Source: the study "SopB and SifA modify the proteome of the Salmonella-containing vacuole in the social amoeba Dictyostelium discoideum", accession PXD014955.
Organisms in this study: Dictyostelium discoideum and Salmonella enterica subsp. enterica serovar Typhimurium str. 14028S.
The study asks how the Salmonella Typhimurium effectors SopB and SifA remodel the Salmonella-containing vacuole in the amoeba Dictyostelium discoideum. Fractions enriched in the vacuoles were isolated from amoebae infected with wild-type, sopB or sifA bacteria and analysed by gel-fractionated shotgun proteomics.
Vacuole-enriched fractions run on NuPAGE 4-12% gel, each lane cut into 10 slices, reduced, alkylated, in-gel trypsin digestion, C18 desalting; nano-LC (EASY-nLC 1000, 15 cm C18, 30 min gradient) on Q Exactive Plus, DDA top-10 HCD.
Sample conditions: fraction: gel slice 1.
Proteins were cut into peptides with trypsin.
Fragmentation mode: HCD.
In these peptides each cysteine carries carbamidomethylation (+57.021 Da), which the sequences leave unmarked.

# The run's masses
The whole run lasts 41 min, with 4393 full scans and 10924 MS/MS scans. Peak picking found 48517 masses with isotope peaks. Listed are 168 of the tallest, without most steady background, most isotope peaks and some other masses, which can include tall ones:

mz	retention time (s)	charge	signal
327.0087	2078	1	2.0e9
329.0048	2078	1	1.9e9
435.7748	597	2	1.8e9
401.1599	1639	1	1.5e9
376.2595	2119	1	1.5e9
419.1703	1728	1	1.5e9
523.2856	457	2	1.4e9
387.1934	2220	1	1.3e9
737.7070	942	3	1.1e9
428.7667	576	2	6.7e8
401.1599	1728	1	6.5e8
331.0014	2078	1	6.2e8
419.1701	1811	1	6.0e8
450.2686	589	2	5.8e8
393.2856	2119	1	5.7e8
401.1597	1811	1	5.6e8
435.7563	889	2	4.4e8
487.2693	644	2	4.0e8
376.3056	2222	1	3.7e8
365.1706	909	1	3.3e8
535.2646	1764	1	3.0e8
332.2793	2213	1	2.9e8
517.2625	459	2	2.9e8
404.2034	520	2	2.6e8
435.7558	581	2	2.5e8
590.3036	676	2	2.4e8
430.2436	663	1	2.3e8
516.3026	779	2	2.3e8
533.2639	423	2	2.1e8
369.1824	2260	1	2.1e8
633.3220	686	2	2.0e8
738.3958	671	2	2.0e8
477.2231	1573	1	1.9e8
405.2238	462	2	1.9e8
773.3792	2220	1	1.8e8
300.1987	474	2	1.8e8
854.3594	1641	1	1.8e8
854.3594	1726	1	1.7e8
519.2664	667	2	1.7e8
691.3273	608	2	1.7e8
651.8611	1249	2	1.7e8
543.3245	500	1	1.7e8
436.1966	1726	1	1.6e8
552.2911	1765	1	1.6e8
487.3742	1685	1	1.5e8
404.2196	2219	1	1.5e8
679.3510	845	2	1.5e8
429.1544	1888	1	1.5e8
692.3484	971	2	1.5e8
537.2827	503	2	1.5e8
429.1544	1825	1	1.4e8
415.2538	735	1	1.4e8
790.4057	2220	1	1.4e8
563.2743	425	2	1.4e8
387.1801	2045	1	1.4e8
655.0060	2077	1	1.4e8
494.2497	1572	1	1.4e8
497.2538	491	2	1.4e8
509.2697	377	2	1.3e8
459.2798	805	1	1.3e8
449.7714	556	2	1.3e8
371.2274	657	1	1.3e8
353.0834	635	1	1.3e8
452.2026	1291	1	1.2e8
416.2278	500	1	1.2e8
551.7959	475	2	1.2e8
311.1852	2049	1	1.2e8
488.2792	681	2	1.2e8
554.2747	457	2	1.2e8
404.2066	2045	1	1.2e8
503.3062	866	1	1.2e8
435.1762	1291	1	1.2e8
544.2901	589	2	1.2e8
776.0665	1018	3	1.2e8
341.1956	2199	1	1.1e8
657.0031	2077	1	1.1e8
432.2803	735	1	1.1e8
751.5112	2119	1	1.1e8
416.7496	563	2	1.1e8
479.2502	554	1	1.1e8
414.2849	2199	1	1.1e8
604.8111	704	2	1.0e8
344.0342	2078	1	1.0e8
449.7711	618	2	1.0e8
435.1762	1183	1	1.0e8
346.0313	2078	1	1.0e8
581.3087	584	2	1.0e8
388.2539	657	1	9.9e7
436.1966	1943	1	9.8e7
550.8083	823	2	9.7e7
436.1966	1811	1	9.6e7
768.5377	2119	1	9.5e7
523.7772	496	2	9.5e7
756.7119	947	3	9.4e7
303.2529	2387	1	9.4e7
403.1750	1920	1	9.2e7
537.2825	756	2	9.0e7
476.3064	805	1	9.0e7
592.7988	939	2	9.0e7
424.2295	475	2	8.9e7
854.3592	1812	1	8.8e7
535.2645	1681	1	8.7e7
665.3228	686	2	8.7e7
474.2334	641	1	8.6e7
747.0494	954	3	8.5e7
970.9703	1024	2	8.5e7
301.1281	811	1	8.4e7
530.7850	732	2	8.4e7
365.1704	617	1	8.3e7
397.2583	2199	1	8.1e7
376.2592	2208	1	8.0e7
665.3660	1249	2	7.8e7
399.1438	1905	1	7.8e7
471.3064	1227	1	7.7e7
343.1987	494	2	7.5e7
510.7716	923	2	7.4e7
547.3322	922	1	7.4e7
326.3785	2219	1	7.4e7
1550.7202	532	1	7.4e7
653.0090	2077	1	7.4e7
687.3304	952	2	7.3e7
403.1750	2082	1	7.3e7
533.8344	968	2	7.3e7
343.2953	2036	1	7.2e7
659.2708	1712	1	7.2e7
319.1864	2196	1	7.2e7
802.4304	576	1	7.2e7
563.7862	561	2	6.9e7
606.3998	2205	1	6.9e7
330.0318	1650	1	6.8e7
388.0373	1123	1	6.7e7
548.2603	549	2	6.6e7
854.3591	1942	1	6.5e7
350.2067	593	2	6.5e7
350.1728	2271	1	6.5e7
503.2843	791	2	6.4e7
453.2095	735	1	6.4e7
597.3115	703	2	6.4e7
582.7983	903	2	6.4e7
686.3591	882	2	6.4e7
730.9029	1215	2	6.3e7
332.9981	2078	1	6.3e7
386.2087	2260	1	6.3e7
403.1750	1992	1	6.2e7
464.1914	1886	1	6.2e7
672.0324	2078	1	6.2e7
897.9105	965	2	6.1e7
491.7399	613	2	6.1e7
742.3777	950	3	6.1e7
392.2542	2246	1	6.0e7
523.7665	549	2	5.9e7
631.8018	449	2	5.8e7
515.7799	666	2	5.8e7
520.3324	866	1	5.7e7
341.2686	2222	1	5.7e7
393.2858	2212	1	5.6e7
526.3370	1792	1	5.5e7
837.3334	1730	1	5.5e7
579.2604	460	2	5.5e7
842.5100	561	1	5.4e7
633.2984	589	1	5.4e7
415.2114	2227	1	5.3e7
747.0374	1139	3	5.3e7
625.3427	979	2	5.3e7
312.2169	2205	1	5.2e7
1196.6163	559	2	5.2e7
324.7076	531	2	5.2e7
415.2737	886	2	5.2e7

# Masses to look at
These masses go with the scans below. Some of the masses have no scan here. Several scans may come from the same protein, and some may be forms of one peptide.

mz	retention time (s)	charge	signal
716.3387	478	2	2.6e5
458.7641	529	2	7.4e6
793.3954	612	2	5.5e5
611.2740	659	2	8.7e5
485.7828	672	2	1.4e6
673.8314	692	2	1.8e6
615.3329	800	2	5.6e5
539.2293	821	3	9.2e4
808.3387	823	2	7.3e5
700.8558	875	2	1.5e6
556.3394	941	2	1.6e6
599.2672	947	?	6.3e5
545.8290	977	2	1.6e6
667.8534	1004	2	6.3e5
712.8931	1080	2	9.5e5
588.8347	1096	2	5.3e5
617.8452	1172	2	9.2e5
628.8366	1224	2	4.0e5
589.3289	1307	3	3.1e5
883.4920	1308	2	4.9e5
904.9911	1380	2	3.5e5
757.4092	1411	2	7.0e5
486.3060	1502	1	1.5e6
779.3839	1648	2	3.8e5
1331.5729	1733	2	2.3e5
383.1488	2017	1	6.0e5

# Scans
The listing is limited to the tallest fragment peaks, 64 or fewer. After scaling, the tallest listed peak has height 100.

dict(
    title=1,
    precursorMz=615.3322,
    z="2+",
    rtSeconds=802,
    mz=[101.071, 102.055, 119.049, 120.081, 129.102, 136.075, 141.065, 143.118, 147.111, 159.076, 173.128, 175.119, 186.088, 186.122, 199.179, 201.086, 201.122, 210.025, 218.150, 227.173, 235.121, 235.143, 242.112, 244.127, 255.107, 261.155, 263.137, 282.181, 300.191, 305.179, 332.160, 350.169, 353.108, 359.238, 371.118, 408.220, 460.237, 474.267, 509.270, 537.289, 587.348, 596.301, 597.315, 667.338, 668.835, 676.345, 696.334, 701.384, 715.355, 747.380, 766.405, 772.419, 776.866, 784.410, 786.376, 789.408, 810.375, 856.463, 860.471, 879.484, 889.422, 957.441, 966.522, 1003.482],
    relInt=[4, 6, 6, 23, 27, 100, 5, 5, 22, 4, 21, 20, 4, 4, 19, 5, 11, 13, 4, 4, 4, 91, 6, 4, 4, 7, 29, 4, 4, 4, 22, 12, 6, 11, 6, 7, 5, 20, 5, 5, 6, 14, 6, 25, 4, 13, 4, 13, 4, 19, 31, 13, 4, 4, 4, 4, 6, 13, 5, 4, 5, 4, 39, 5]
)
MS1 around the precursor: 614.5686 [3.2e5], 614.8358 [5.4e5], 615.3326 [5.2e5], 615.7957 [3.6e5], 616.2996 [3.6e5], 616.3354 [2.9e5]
Candidate peptides:
1. YVSIVASTFNK isolated at M+1 - 99%
Marked peaks: 120.08: F immonium, 129.10: y(1)-H2O+, 136.08: Y immonium, 141.07: AS-H2O internal, 147.11: y(1)+, 159.08: AS internal, 173.13: SI-CO internal, 201.12: SI internal, 235.14: a(2)+, 244.13: y(2)-NH3+, 261.16: y(2)+, 263.14: b(2)+, 282.18: VSI-H2O internal, 300.19: VSI internal, 332.16: b(3)-H2O+, 350.17: b(3)+, 408.22: y(3)+, 509.27: y(4)+, 596.30: y(5)+, 667.34: y(6)+, 766.41: y(7)+, 879.48: y(8)+, 966.52: y(9)+

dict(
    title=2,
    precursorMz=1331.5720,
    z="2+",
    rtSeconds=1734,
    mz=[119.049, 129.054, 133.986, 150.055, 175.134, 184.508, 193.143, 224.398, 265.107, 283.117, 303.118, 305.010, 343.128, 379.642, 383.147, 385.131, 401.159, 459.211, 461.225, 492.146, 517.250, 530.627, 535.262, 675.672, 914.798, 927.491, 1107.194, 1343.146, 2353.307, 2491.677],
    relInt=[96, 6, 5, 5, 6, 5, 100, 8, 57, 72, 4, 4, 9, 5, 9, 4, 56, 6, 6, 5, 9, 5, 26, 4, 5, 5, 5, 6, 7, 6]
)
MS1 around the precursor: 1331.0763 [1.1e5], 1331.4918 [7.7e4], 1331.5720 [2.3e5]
Candidate peptides: no confident match

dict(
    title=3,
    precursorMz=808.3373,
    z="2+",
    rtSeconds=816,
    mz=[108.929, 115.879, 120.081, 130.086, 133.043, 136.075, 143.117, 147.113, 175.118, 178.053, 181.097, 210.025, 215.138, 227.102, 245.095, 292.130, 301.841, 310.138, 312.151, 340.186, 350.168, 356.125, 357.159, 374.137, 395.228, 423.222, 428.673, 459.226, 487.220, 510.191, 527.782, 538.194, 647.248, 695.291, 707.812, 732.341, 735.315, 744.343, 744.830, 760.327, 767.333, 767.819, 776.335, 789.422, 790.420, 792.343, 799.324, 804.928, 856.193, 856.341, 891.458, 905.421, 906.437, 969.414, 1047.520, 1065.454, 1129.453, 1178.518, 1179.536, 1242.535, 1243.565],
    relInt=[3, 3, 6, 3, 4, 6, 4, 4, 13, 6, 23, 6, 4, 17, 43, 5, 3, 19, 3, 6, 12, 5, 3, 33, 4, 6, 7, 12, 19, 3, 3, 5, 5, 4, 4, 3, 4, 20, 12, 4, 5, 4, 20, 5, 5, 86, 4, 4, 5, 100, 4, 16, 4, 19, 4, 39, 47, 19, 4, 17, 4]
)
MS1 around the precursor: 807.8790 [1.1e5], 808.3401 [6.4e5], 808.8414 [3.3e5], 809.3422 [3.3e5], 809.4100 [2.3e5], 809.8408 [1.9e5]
Candidate peptides:
1. M[Oxidation]PEICLPGGM[Oxidation]CYR - 98%
Marked peaks: 133.04: C(cam) immonium, 136.08: Y immonium, 175.12: y(1)+, 181.10: b(2)-CH4SO+, 227.10: PE internal, 245.10: b(2)+, 310.14: b(3)-CH4SO+, 340.19: PEI internal, 356.13: b(3)-H2O+, 374.14: b(3)+, 423.22: b(4)-CH4SO+, 428.67: y(7)++, 459.23: a(4)+, 487.22: b(4)+, 647.25: b(5)+, 695.29: y(6)-CH4SO+, 732.34: a(6)+, 760.33: b(6)+, 776.34: precursor-CH4SO++, 792.34: y(7)-CH4SO+, 799.32: precursor-H2O++, 856.34: y(7)+, 905.42: y(8)-CH4SO+, 969.41: y(8)+, 1065.45: y(9)-CH4SO+, 1129.45: y(9)+, 1242.54: y(10)+

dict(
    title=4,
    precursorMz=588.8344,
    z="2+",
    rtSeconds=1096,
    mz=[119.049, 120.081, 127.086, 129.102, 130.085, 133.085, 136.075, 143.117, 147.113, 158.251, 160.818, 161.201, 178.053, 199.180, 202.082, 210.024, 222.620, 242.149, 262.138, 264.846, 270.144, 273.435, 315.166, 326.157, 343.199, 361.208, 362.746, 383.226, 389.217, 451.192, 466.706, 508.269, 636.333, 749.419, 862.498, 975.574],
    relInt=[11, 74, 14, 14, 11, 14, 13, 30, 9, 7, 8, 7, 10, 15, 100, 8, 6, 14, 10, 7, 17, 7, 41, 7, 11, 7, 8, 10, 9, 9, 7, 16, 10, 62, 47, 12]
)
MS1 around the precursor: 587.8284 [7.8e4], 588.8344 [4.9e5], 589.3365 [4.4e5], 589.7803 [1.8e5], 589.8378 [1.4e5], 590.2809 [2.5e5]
Candidate peptides:
1. SNLLLQFVDK - 99%
Marked peaks: 120.08: F immonium, 129.10: y(1)-H2O+, 130.09: y(1)-NH3+, 147.11: y(1)+, 202.08: b(2)+, 242.15: LQ internal, 262.14: y(2)+, 315.17: b(3)+, 343.20: y(3)-H2O+, 361.21: y(3)+, 389.22: LQF internal, 508.27: y(4)+, 636.33: y(5)+, 749.42: y(6)+, 862.50: y(7)+, 975.57: y(8)+

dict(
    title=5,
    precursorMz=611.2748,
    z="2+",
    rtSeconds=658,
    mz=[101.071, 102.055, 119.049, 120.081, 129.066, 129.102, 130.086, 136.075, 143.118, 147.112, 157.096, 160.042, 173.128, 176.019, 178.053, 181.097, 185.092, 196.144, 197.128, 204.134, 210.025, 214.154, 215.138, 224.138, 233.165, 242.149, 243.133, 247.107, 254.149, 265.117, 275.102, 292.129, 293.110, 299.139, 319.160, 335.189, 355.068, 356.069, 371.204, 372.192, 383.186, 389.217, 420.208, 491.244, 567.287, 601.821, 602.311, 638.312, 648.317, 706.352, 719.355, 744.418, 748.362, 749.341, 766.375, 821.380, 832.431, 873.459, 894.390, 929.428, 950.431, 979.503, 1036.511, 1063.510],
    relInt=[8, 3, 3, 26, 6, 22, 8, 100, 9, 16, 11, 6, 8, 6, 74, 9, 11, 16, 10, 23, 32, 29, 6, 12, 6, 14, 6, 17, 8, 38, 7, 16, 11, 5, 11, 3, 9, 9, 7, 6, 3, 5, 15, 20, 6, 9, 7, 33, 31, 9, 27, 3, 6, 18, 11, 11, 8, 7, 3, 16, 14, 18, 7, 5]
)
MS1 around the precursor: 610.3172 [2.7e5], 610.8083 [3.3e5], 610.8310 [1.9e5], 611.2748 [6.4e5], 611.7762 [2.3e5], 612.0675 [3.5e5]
Candidate peptides:
1. EYYQFATDGK - 99%
Marked peaks: 101.07: Q immonium, 102.06: a(1)+, 120.08: F immonium, 129.10: y(1)-H2O+, 130.09: y(1)-NH3+, 136.08: Y immonium, 147.11: y(1)+, 204.13: y(2)+, 265.12: a(2)+, 275.10: b(2)-H2O+, 293.11: b(2)+, 319.16: y(3)+, 420.21: y(4)+, 491.24: y(5)+, 638.31: y(6)+, 748.36: y(7)-H2O+, 749.34: y(7)-NH3+, 766.38: y(7)+, 929.43: y(8)+

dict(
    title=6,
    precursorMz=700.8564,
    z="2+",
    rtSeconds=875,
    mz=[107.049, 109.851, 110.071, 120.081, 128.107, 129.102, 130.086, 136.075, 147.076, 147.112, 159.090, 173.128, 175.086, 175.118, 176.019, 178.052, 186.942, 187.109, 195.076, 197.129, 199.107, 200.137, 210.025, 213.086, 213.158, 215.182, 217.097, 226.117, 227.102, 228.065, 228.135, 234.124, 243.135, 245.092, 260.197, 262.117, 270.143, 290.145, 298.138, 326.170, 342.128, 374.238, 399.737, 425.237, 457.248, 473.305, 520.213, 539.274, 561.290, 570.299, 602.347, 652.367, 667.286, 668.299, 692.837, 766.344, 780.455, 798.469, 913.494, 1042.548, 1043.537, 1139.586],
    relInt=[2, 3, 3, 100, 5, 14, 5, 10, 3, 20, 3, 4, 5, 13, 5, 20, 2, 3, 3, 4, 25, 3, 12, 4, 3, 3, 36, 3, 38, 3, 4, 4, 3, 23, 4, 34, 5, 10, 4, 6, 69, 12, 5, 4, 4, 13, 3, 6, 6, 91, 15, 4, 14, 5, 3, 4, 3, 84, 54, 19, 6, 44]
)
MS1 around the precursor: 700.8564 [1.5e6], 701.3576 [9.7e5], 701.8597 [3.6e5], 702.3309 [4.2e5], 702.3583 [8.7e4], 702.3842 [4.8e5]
Candidate peptides:
1. FNPEDPVEVNIK - 99%
Marked peaks: 120.08: F immonium, 129.10: y(1)-H2O+, 130.09: y(1)-NH3+, 147.11: y(1)+, 197.13: PV internal, 199.11: PE-CO internal, 200.14: NI-CO internal, 213.09: DP internal, 227.10: PE internal, 228.14: NI internal, 234.12: a(2)+, 245.09: b(2)-NH3+, 260.20: y(2)+, 262.12: b(2)+, 326.17: PVE internal, 342.13: PED internal, 374.24: y(3)+, 399.74: y(7)++, 425.24: PVEV internal, 457.25: y(8)++, 473.31: y(4)+, 561.29: y(10)-H2O++, 570.30: y(10)++, 602.35: y(5)+, 652.37: PVEVNI internal, 667.29: PEDPVE internal, 780.46: y(7)-H2O+, 798.47: y(7)+, 913.49: y(8)+, 1139.59: y(10)+

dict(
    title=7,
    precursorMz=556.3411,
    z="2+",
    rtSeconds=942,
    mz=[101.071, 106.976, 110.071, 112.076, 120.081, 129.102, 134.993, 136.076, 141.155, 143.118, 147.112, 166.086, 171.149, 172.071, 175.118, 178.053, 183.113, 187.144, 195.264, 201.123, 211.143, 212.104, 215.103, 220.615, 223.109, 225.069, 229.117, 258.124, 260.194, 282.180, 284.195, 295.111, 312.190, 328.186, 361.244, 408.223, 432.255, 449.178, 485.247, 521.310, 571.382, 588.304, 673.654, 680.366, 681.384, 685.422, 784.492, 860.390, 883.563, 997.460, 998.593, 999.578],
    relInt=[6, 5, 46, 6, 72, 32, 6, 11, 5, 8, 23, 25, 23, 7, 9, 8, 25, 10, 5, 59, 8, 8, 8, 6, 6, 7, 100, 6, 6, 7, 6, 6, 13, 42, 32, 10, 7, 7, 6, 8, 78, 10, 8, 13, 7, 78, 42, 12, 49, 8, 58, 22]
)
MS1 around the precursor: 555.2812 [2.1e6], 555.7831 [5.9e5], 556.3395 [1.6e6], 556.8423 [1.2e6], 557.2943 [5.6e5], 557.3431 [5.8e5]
Candidate peptides:
1. IDVVNPLTIK - 99%
Marked peaks: 129.10: y(1)-H2O+, 147.11: y(1)+, 201.12: a(2)+, 211.14: PL internal, 212.10: NP internal, 215.10: DV internal, 229.12: b(2)+, 260.19: y(2)+, 312.19: PLT internal, 328.19: b(3)+, 361.24: y(3)+, 571.38: y(5)+, 685.42: y(6)+, 784.49: y(7)+, 883.56: y(8)+, 998.59: y(9)+

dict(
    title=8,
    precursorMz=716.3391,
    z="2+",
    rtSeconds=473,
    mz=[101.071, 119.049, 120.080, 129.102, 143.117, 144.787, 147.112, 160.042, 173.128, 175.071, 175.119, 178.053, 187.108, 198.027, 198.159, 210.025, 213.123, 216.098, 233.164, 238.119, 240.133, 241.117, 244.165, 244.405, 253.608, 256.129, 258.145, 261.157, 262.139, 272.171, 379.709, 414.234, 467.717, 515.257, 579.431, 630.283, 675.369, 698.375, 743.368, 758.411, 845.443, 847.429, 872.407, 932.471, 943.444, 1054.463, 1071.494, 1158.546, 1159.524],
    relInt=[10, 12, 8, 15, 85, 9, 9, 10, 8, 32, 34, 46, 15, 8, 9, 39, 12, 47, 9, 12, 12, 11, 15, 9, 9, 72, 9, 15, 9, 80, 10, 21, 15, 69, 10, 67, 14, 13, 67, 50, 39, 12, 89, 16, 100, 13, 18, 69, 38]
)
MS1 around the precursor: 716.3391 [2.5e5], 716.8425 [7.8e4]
Candidate peptides:
1. SSVSQAEIDNEPR - 99%
Marked peaks: 101.07: Q immonium, 175.07: b(2)+, 175.12: y(1)+, 187.11: SV internal, 216.10: SQ internal, 256.13: b(3)-H2O+, 272.17: y(2)+, 515.26: y(4)+, 630.28: y(5)+, 743.37: y(6)+, 872.41: y(7)+, 943.44: y(8)+, 1071.49: y(9)+, 1158.55: y(10)+

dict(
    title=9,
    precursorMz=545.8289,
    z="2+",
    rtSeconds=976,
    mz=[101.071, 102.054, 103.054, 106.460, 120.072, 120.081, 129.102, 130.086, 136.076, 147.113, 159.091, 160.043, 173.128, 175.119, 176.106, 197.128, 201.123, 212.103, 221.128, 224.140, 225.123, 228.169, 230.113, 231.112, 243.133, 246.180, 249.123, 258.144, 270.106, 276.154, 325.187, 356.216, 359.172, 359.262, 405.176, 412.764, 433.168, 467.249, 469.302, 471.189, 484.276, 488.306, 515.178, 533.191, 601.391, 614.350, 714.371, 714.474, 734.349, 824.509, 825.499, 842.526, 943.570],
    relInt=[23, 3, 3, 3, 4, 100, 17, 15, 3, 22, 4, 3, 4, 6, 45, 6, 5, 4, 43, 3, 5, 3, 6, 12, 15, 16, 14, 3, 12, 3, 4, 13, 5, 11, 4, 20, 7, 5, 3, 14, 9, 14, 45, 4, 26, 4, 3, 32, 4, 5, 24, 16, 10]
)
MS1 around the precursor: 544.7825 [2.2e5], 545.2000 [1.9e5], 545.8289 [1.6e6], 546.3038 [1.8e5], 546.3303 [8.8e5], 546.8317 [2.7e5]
Candidate peptides:
1. FTQLLEIVK - 99%
Marked peaks: 101.07: Q immonium, 102.05: E immonium, 120.08: F immonium, 129.10: y(1)-H2O+, 130.09: y(1)-NH3+, 147.11: y(1)+, 212.10: TQ-H2O internal, 221.13: a(2)+, 225.12: LE-H2O internal, 228.17: y(2)-H2O+, 230.11: TQ internal, 231.11: b(2)-H2O+, 243.13: LE internal, 246.18: y(2)+, 249.12: b(2)+, 356.22: LLE internal, 359.17: b(3)-H2O+, 359.26: y(3)+, 412.76: y(7)-H2O++, 469.30: LLEI internal, 484.28: QLLE internal, 488.31: y(4)+, 601.39: y(5)+, 714.37: b(6)-H2O+, 714.47: y(6)+, 825.50: y(7)-NH3+, 842.53: y(7)+, 943.57: y(8)+

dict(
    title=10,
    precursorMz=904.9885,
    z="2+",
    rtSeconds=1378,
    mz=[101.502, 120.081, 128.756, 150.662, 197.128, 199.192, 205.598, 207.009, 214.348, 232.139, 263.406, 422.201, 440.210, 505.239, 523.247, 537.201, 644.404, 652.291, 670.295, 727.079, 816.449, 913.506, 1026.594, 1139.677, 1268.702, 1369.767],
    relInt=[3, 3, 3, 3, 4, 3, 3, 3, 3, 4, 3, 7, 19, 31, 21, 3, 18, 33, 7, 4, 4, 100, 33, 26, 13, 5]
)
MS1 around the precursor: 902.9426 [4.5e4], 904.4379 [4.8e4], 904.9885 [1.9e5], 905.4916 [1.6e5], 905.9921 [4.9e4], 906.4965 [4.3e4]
Candidate peptides:
1. [Gln->pyro-Glu]-QINTTEILPGDIVSIGR - 99%
Marked peaks: 197.13: a(2)+, 232.14: y(2)+, 422.20: b(4)-H2O+, 440.21: b(4)+, 523.25: b(5)-H2O+, 644.40: y(6)+, 652.29: b(6)-H2O+, 670.30: b(6)+, 816.45: y(8)+, 913.51: y(9)+, 1026.59: y(10)+, 1139.68: y(11)+, 1268.70: y(12)+, 1369.77: y(13)+

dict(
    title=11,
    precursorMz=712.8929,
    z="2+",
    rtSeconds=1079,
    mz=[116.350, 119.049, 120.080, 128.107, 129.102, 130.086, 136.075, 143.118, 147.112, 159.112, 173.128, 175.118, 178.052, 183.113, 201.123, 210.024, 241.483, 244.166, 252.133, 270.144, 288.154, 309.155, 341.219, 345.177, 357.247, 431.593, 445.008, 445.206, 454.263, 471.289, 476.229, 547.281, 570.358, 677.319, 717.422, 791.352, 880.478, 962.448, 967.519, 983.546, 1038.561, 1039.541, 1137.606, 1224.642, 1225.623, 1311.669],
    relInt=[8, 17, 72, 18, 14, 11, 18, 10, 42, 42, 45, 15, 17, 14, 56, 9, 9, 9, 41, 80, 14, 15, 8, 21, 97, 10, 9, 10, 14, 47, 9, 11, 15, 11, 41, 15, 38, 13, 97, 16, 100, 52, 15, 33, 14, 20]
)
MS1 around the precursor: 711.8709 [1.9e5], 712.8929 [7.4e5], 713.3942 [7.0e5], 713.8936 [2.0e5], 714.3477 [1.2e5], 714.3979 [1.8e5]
Candidate peptides:
1. ISSVASYFVNPLK - 99%
Marked peaks: 120.08: F immonium, 129.10: y(1)-H2O+, 130.09: y(1)-NH3+, 136.08: Y immonium, 147.11: y(1)+, 173.13: a(2)+, 183.11: b(2)-H2O+, 201.12: b(2)+, 270.14: b(3)-H2O+, 288.15: b(3)+, 345.18: SSVA internal, 357.25: y(3)+, 454.26: y(4)-NH3+, 471.29: y(4)+, 570.36: y(5)+, 717.42: y(6)+, 880.48: y(7)+, 967.52: y(8)+, 1038.56: y(9)+, 1137.61: y(10)+, 1224.64: y(11)+, 1311.67: y(12)+

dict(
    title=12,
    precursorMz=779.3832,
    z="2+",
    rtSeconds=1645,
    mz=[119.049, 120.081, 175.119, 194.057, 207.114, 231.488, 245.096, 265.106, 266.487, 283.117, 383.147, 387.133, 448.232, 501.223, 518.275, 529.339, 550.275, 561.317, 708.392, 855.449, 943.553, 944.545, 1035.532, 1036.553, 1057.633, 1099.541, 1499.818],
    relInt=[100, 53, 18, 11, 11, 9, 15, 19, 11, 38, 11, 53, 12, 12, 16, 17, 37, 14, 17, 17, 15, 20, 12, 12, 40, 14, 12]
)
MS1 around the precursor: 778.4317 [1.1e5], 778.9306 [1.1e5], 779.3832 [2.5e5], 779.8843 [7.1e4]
Candidate peptides:
1. [Gln->pyro-Glu]-QIFSPM[Oxidation]FFLLCR - 99%
Marked peaks: 120.08: F immonium, 175.12: y(1)+, 207.11: b(2)-H2O+, 448.23: y(3)+, 518.28: y(8)-CH4SO++, 550.28: y(8)++, 561.32: y(4)+, 708.39: y(5)+, 855.45: y(6)+, 1099.54: y(8)+

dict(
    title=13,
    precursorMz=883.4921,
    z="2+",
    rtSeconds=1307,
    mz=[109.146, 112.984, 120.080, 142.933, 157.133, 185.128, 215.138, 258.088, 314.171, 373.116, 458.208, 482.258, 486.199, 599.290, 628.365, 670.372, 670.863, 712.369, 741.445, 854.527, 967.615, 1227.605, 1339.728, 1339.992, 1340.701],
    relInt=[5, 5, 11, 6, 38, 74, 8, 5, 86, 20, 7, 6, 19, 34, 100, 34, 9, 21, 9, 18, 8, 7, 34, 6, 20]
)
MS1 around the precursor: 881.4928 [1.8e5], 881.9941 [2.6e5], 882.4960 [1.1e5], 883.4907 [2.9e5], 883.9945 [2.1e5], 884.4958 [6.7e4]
Candidate peptides:
1. ALEIPCDILIPAALEK - 90%
Marked peaks: 157.13: a(2)+, 185.13: b(2)+, 258.09: PC internal, 314.17: b(3)+, 373.12: PCD internal, 482.26: PAALE internal, 486.20: IPCD internal, 628.37: y(6)+, 670.37: y(12)++, 712.37: PCDILI internal, 741.45: y(7)+, 854.53: y(8)+, 967.62: y(9)+, 1339.73: y(12)+

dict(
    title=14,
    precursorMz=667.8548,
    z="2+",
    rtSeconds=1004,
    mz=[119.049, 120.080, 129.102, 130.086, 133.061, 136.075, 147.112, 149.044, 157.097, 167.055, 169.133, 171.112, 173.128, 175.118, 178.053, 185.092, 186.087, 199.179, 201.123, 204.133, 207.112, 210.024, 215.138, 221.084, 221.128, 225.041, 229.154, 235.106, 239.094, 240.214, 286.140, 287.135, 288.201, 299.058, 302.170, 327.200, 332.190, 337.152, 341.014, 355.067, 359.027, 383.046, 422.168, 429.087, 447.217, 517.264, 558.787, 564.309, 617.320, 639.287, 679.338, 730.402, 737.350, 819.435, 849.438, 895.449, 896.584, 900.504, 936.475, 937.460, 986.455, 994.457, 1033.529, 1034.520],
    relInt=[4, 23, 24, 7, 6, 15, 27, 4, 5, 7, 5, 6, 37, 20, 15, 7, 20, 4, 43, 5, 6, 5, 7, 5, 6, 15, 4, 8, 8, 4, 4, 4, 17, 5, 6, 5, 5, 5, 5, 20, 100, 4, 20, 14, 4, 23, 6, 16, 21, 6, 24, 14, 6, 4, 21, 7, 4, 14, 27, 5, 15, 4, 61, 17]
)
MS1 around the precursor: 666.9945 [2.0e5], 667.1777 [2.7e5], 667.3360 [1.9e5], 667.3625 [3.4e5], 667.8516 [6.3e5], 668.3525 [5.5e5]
Candidate peptides:
1. SLTPSGIDFEIR - 90%
Marked peaks: 120.08: F immonium, 173.13: a(2)+, 175.12: y(1)+, 201.12: b(2)+, 286.14: TPS internal, 288.20: y(2)+, 302.17: b(3)+, 517.26: y(9)++, 558.79: y(10)-H2O++, 564.31: y(4)+, 679.34: y(5)+, 849.44: y(7)+, 936.48: y(8)+, 1033.53: y(9)+

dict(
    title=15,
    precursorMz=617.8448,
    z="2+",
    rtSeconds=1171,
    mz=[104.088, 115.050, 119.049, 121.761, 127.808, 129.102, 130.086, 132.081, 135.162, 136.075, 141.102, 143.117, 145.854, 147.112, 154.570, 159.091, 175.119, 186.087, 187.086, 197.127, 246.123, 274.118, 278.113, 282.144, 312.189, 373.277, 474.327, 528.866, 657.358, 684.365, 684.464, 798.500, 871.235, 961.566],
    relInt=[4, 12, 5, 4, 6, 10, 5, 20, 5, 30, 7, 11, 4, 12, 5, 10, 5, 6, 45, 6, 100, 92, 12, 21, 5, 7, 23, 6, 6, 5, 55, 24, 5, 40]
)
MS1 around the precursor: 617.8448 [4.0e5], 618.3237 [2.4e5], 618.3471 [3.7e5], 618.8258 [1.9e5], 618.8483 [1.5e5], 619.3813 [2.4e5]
Candidate peptides:
1. SWYNPITLLK - 98%
Marked peaks: 129.10: y(1)-H2O+, 130.09: y(1)-NH3+, 136.08: Y immonium, 147.11: y(1)+, 159.09: W immonium, 246.12: a(2)+, 274.12: b(2)+, 278.11: YN internal, 312.19: PIT internal, 373.28: y(3)+, 474.33: y(4)+, 684.46: y(6)+, 798.50: y(7)+, 961.57: y(8)+

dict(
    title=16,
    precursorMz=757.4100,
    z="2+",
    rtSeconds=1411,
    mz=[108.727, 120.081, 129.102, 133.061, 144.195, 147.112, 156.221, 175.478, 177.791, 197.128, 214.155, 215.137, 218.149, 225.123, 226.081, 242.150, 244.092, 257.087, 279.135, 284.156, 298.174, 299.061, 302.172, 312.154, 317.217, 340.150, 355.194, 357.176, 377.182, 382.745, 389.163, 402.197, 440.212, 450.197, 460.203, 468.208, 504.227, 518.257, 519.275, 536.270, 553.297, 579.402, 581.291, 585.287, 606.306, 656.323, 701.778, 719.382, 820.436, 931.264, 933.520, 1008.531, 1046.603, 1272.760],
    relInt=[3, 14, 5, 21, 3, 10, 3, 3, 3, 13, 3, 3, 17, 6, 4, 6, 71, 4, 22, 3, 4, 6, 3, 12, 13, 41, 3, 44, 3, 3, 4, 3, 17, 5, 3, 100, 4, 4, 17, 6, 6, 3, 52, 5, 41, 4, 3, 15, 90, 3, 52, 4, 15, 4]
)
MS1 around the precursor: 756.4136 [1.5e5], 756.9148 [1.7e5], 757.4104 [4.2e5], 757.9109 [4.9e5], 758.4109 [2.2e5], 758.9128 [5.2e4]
Candidate peptides:
1. [Gln->pyro-Glu]-QIDQLITLSSDVAK - 99%
Marked peaks: 129.10: y(1)-H2O+, 147.11: y(1)+, 197.13: a(2)+, 214.16: QL-CO internal, 215.14: IT internal, 218.15: y(2)+, 225.12: b(2)+, 242.15: QL internal, 244.09: DQ internal, 302.17: TLS internal, 312.15: a(3)+, 317.22: y(3)+, 340.15: b(3)+, 357.18: IDQ internal, 389.16: SSDV internal, 440.21: a(4)+, 450.20: b(4)-H2O+, 468.21: b(4)+, 519.28: y(5)+, 553.30: a(5)+, 581.29: b(5)+, 606.31: y(6)+, 820.44: y(8)+, 933.52: y(9)+, 1046.60: y(10)+

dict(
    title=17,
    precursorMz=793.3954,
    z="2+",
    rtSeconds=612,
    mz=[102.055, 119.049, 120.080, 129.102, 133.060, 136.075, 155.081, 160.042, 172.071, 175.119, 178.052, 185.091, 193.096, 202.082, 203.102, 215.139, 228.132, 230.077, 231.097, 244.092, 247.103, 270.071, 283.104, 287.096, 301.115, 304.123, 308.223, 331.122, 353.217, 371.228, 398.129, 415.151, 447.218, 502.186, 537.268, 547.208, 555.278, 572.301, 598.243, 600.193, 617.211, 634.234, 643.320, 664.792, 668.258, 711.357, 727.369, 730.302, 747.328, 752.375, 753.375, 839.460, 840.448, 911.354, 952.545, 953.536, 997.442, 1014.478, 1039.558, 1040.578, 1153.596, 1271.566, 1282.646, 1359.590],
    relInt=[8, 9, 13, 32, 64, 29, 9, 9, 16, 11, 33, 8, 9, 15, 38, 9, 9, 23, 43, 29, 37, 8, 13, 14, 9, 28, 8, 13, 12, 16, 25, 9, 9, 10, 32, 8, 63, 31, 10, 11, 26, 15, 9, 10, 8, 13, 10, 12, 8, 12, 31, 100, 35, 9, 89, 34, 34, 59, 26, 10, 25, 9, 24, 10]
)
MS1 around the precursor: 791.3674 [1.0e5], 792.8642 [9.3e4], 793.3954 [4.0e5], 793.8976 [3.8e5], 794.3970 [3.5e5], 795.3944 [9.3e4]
Candidate peptides:
1. KLESNPGLLSNEGNN - 99%
Marked peaks: 102.06: E immonium, 133.06: y(1)+, 155.08: PG internal, 172.07: GN internal, 202.08: SN internal, 230.08: y(2)-NH3+, 244.09: NE internal, 247.10: y(2)+, 283.10: NEG-H2O internal, 287.10: y(3)-NH3+, 301.12: NEG internal, 304.12: y(3)+, 331.12: ESN internal, 353.22: b(3)-H2O+, 371.23: b(3)+, 415.15: y(4)-H2O+, 547.21: y(5)+, 555.28: b(5)-NH3+, 572.30: b(5)+, 617.21: y(6)-NH3+, 634.23: y(6)+, 727.37: b(14)++, 730.30: y(7)-NH3+, 747.33: y(7)+, 839.46: b(8)+, 952.55: b(9)+, 997.44: y(10)-NH3+, 1014.48: y(10)+, 1039.56: b(10)+, 1282.65: b(12)+

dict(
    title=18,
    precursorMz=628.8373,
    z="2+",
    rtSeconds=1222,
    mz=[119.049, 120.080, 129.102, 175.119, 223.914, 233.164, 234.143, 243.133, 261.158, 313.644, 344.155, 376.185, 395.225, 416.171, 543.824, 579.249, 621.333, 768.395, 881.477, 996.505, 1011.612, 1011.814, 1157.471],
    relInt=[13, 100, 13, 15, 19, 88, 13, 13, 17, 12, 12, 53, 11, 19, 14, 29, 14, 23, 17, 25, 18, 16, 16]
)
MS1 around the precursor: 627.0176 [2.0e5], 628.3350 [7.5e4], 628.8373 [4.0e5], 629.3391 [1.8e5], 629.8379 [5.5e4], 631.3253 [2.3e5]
Candidate peptides:
1. IFDIFFNNVK - 90%
Marked peaks: 120.08: F immonium, 129.10: y(1)-H2O+, 233.16: a(2)+, 261.16: b(2)+, 376.19: b(3)+, 621.33: y(5)+, 768.40: y(6)+, 881.48: y(7)+, 996.51: y(8)+

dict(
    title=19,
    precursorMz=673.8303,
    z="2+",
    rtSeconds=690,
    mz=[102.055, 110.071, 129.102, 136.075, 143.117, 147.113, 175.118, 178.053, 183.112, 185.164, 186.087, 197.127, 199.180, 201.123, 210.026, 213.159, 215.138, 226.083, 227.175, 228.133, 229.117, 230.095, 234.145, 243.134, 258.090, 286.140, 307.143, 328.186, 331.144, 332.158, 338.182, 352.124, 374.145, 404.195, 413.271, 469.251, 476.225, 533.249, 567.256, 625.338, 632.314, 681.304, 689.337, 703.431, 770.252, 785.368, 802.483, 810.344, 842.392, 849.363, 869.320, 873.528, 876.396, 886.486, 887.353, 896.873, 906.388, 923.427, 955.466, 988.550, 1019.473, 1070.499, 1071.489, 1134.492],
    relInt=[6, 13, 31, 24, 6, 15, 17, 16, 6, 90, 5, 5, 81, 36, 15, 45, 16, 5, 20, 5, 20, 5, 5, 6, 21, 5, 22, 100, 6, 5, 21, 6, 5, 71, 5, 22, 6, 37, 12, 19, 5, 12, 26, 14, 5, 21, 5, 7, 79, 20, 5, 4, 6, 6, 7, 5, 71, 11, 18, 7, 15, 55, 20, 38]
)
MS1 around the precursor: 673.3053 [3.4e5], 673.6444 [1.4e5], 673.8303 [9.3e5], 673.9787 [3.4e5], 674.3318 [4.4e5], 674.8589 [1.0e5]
Candidate peptides:
1. VIDIGCGVGGPM[Oxidation]R - 99%
Marked peaks: 175.12: y(1)+, 185.16: a(2)+, 213.16: b(2)+, 286.14: DIG internal, 328.19: b(3)+, 331.14: IGC internal, 374.15: GCGV internal, 469.25: y(5)-CH4SO+, 476.23: y(4)+, 533.25: y(5)+, 625.34: y(7)-CH4SO+, 632.31: y(6)+, 689.34: y(7)+, 785.37: y(8)-CH4SO+, 842.39: y(9)-CH4SO+, 849.36: y(8)+, 906.39: y(9)+, 1019.47: y(10)+, 1070.50: y(11)-CH4SO+, 1134.49: y(11)+

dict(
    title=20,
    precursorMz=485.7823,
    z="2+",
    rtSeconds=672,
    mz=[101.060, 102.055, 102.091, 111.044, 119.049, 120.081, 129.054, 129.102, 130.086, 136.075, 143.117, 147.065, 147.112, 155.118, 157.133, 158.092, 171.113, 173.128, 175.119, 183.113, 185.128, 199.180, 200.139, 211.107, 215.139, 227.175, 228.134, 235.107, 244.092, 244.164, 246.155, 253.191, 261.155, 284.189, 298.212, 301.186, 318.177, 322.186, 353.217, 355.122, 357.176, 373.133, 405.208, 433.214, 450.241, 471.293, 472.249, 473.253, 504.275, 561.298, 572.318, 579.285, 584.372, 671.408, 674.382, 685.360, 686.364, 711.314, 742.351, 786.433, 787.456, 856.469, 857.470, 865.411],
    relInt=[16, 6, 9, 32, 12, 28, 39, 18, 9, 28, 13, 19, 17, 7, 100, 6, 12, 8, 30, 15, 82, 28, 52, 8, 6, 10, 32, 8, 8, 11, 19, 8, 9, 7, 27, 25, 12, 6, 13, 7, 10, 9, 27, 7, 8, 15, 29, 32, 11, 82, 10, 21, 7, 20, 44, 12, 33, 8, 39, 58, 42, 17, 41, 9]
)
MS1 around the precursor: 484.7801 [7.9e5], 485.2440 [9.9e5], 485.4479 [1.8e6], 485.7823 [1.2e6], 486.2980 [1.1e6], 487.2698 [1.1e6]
Candidate peptides:
1. LADSLGIGPK - 99%
Marked peaks: 129.10: y(1)-H2O+, 130.09: y(1)-NH3+, 147.11: y(1)+, 157.13: a(2)+, 185.13: b(2)+, 228.13: GIG internal, 244.16: y(2)+, 301.19: y(3)+, 471.29: y(5)+, 584.37: y(6)+, 671.41: y(7)+, 786.43: y(8)+, 857.47: y(9)+

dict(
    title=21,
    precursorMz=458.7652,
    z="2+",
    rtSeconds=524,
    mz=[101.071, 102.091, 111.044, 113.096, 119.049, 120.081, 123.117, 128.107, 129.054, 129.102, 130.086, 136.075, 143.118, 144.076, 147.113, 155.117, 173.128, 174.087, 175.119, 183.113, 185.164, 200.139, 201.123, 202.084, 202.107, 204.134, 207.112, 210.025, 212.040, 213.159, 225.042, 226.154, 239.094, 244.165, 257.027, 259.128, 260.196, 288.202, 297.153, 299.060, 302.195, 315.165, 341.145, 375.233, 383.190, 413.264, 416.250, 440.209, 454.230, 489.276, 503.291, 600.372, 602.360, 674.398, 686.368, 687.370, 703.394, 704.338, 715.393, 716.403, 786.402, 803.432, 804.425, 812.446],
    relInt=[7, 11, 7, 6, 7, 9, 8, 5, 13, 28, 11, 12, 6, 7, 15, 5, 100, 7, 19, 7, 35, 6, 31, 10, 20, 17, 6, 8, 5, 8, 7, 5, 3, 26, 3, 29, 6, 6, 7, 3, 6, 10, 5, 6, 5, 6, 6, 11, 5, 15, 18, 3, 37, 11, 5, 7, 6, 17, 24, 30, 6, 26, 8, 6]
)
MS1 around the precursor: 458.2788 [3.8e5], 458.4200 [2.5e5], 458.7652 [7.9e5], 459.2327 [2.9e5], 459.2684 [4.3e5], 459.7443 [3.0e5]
Candidate peptides:
1. LSNLNSLR - 98%
Marked peaks: 173.13: a(2)+, 175.12: y(1)+, 183.11: b(2)-H2O+, 201.12: b(2)+, 288.20: y(2)+, 297.15: b(3)-H2O+, 315.17: b(3)+, 375.23: y(3)+, 489.28: y(4)+, 602.36: y(5)+, 716.40: y(6)+, 786.40: y(7)-NH3+, 803.43: y(7)+

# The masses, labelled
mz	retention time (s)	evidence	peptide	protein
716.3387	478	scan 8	SSVSQAEIDNEPR	gluD
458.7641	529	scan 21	LSNLNSLR	ctaA
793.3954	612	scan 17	KLESNPGLLSNEGNN	rab2B
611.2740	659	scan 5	EYYQFATDGK	pssA
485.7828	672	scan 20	LADSLGIGPK	Phospholipid/glycerol acyltransferase domain-containing protein (Q54IG1)
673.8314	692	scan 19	VIDIGCGVGGPM[Oxidation]R	smt1
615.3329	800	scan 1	YVSIVASTFNK isolated at M+1	wdr36
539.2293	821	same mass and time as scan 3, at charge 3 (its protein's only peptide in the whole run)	M[Oxidation]PEICLPGGM[Oxidation]CYR	Transmembrane protein (Q54DI6) (rests on one peptide)
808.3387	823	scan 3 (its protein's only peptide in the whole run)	M[Oxidation]PEICLPGGM[Oxidation]CYR	Transmembrane protein (Q54DI6) (rests on one peptide)
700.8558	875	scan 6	FNPEDPVEVNIK	smt1
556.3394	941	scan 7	IDVVNPLTIK	wdr36
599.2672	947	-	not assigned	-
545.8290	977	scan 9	FTQLLEIVK	smt1
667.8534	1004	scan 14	SLTPSGIDFEIR	wdr36
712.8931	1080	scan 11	ISSVASYFVNPLK	EamA domain-containing protein (Q54D01)
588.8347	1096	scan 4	SNLLLQFVDK	rab2B
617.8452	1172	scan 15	SWYNPITLLK	pssA
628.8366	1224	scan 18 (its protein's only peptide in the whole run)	IFDIFFNNVK	vps35 (rests on one peptide)
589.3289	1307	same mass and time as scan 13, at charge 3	ALEIPCDILIPAALEK	gluD
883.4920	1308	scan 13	ALEIPCDILIPAALEK	gluD
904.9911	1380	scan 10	[Gln->pyro-Glu]-QINTTEILPGDIVSIGR	ctaA
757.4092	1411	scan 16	[Gln->pyro-Glu]-QIDQLITLSSDVAK	wdr36
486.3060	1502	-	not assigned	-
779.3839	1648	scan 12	[Gln->pyro-Glu]-QIFSPM[Oxidation]FFLLCR	smt1
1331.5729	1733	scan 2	not assigned	-
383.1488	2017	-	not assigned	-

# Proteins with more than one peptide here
- Scans 1, 7, 14 and 16: 4 peptides of WD40 repeat-containing protein (wdr36, Q550V0). These scans cover residues 349-359, 731-744, 789-798 and 926-937 of its 1026 residues.
- Scans 4 and 17: 2 peptides of Ras-related protein Rab-2B (rab2B, Q559X6). These scans cover residues 38-47 and 188-202 of its 202 residues.
- Scans 5 and 15: 2 peptides of Phosphatidylserine synthase (pssA, Q1ZXJ3). These scans cover residues 324-333 and 404-413 of its 487 residues.
- Scans 6, 9, 12 and 19: 4 peptides of Probable cycloartenol-C-24-methyltransferase 1 (smt1, Q54I98). These scans cover residues 115-127, 223-234, 303-311 and 338-349 of its 354 residues.
- Scans 8 and 13: 2 peptides of Glutamate dehydrogenase, mitochondrial (gluD, Q54KB7). These scans cover residues 26-38 and 327-342 of its 502 residues.
- Scans 10 and 21: 2 peptides of P-type ATPase A domain-containing protein (ctaA, Q54CD1). These scans cover residues 321-328 and 348-364 of its 1298 residues.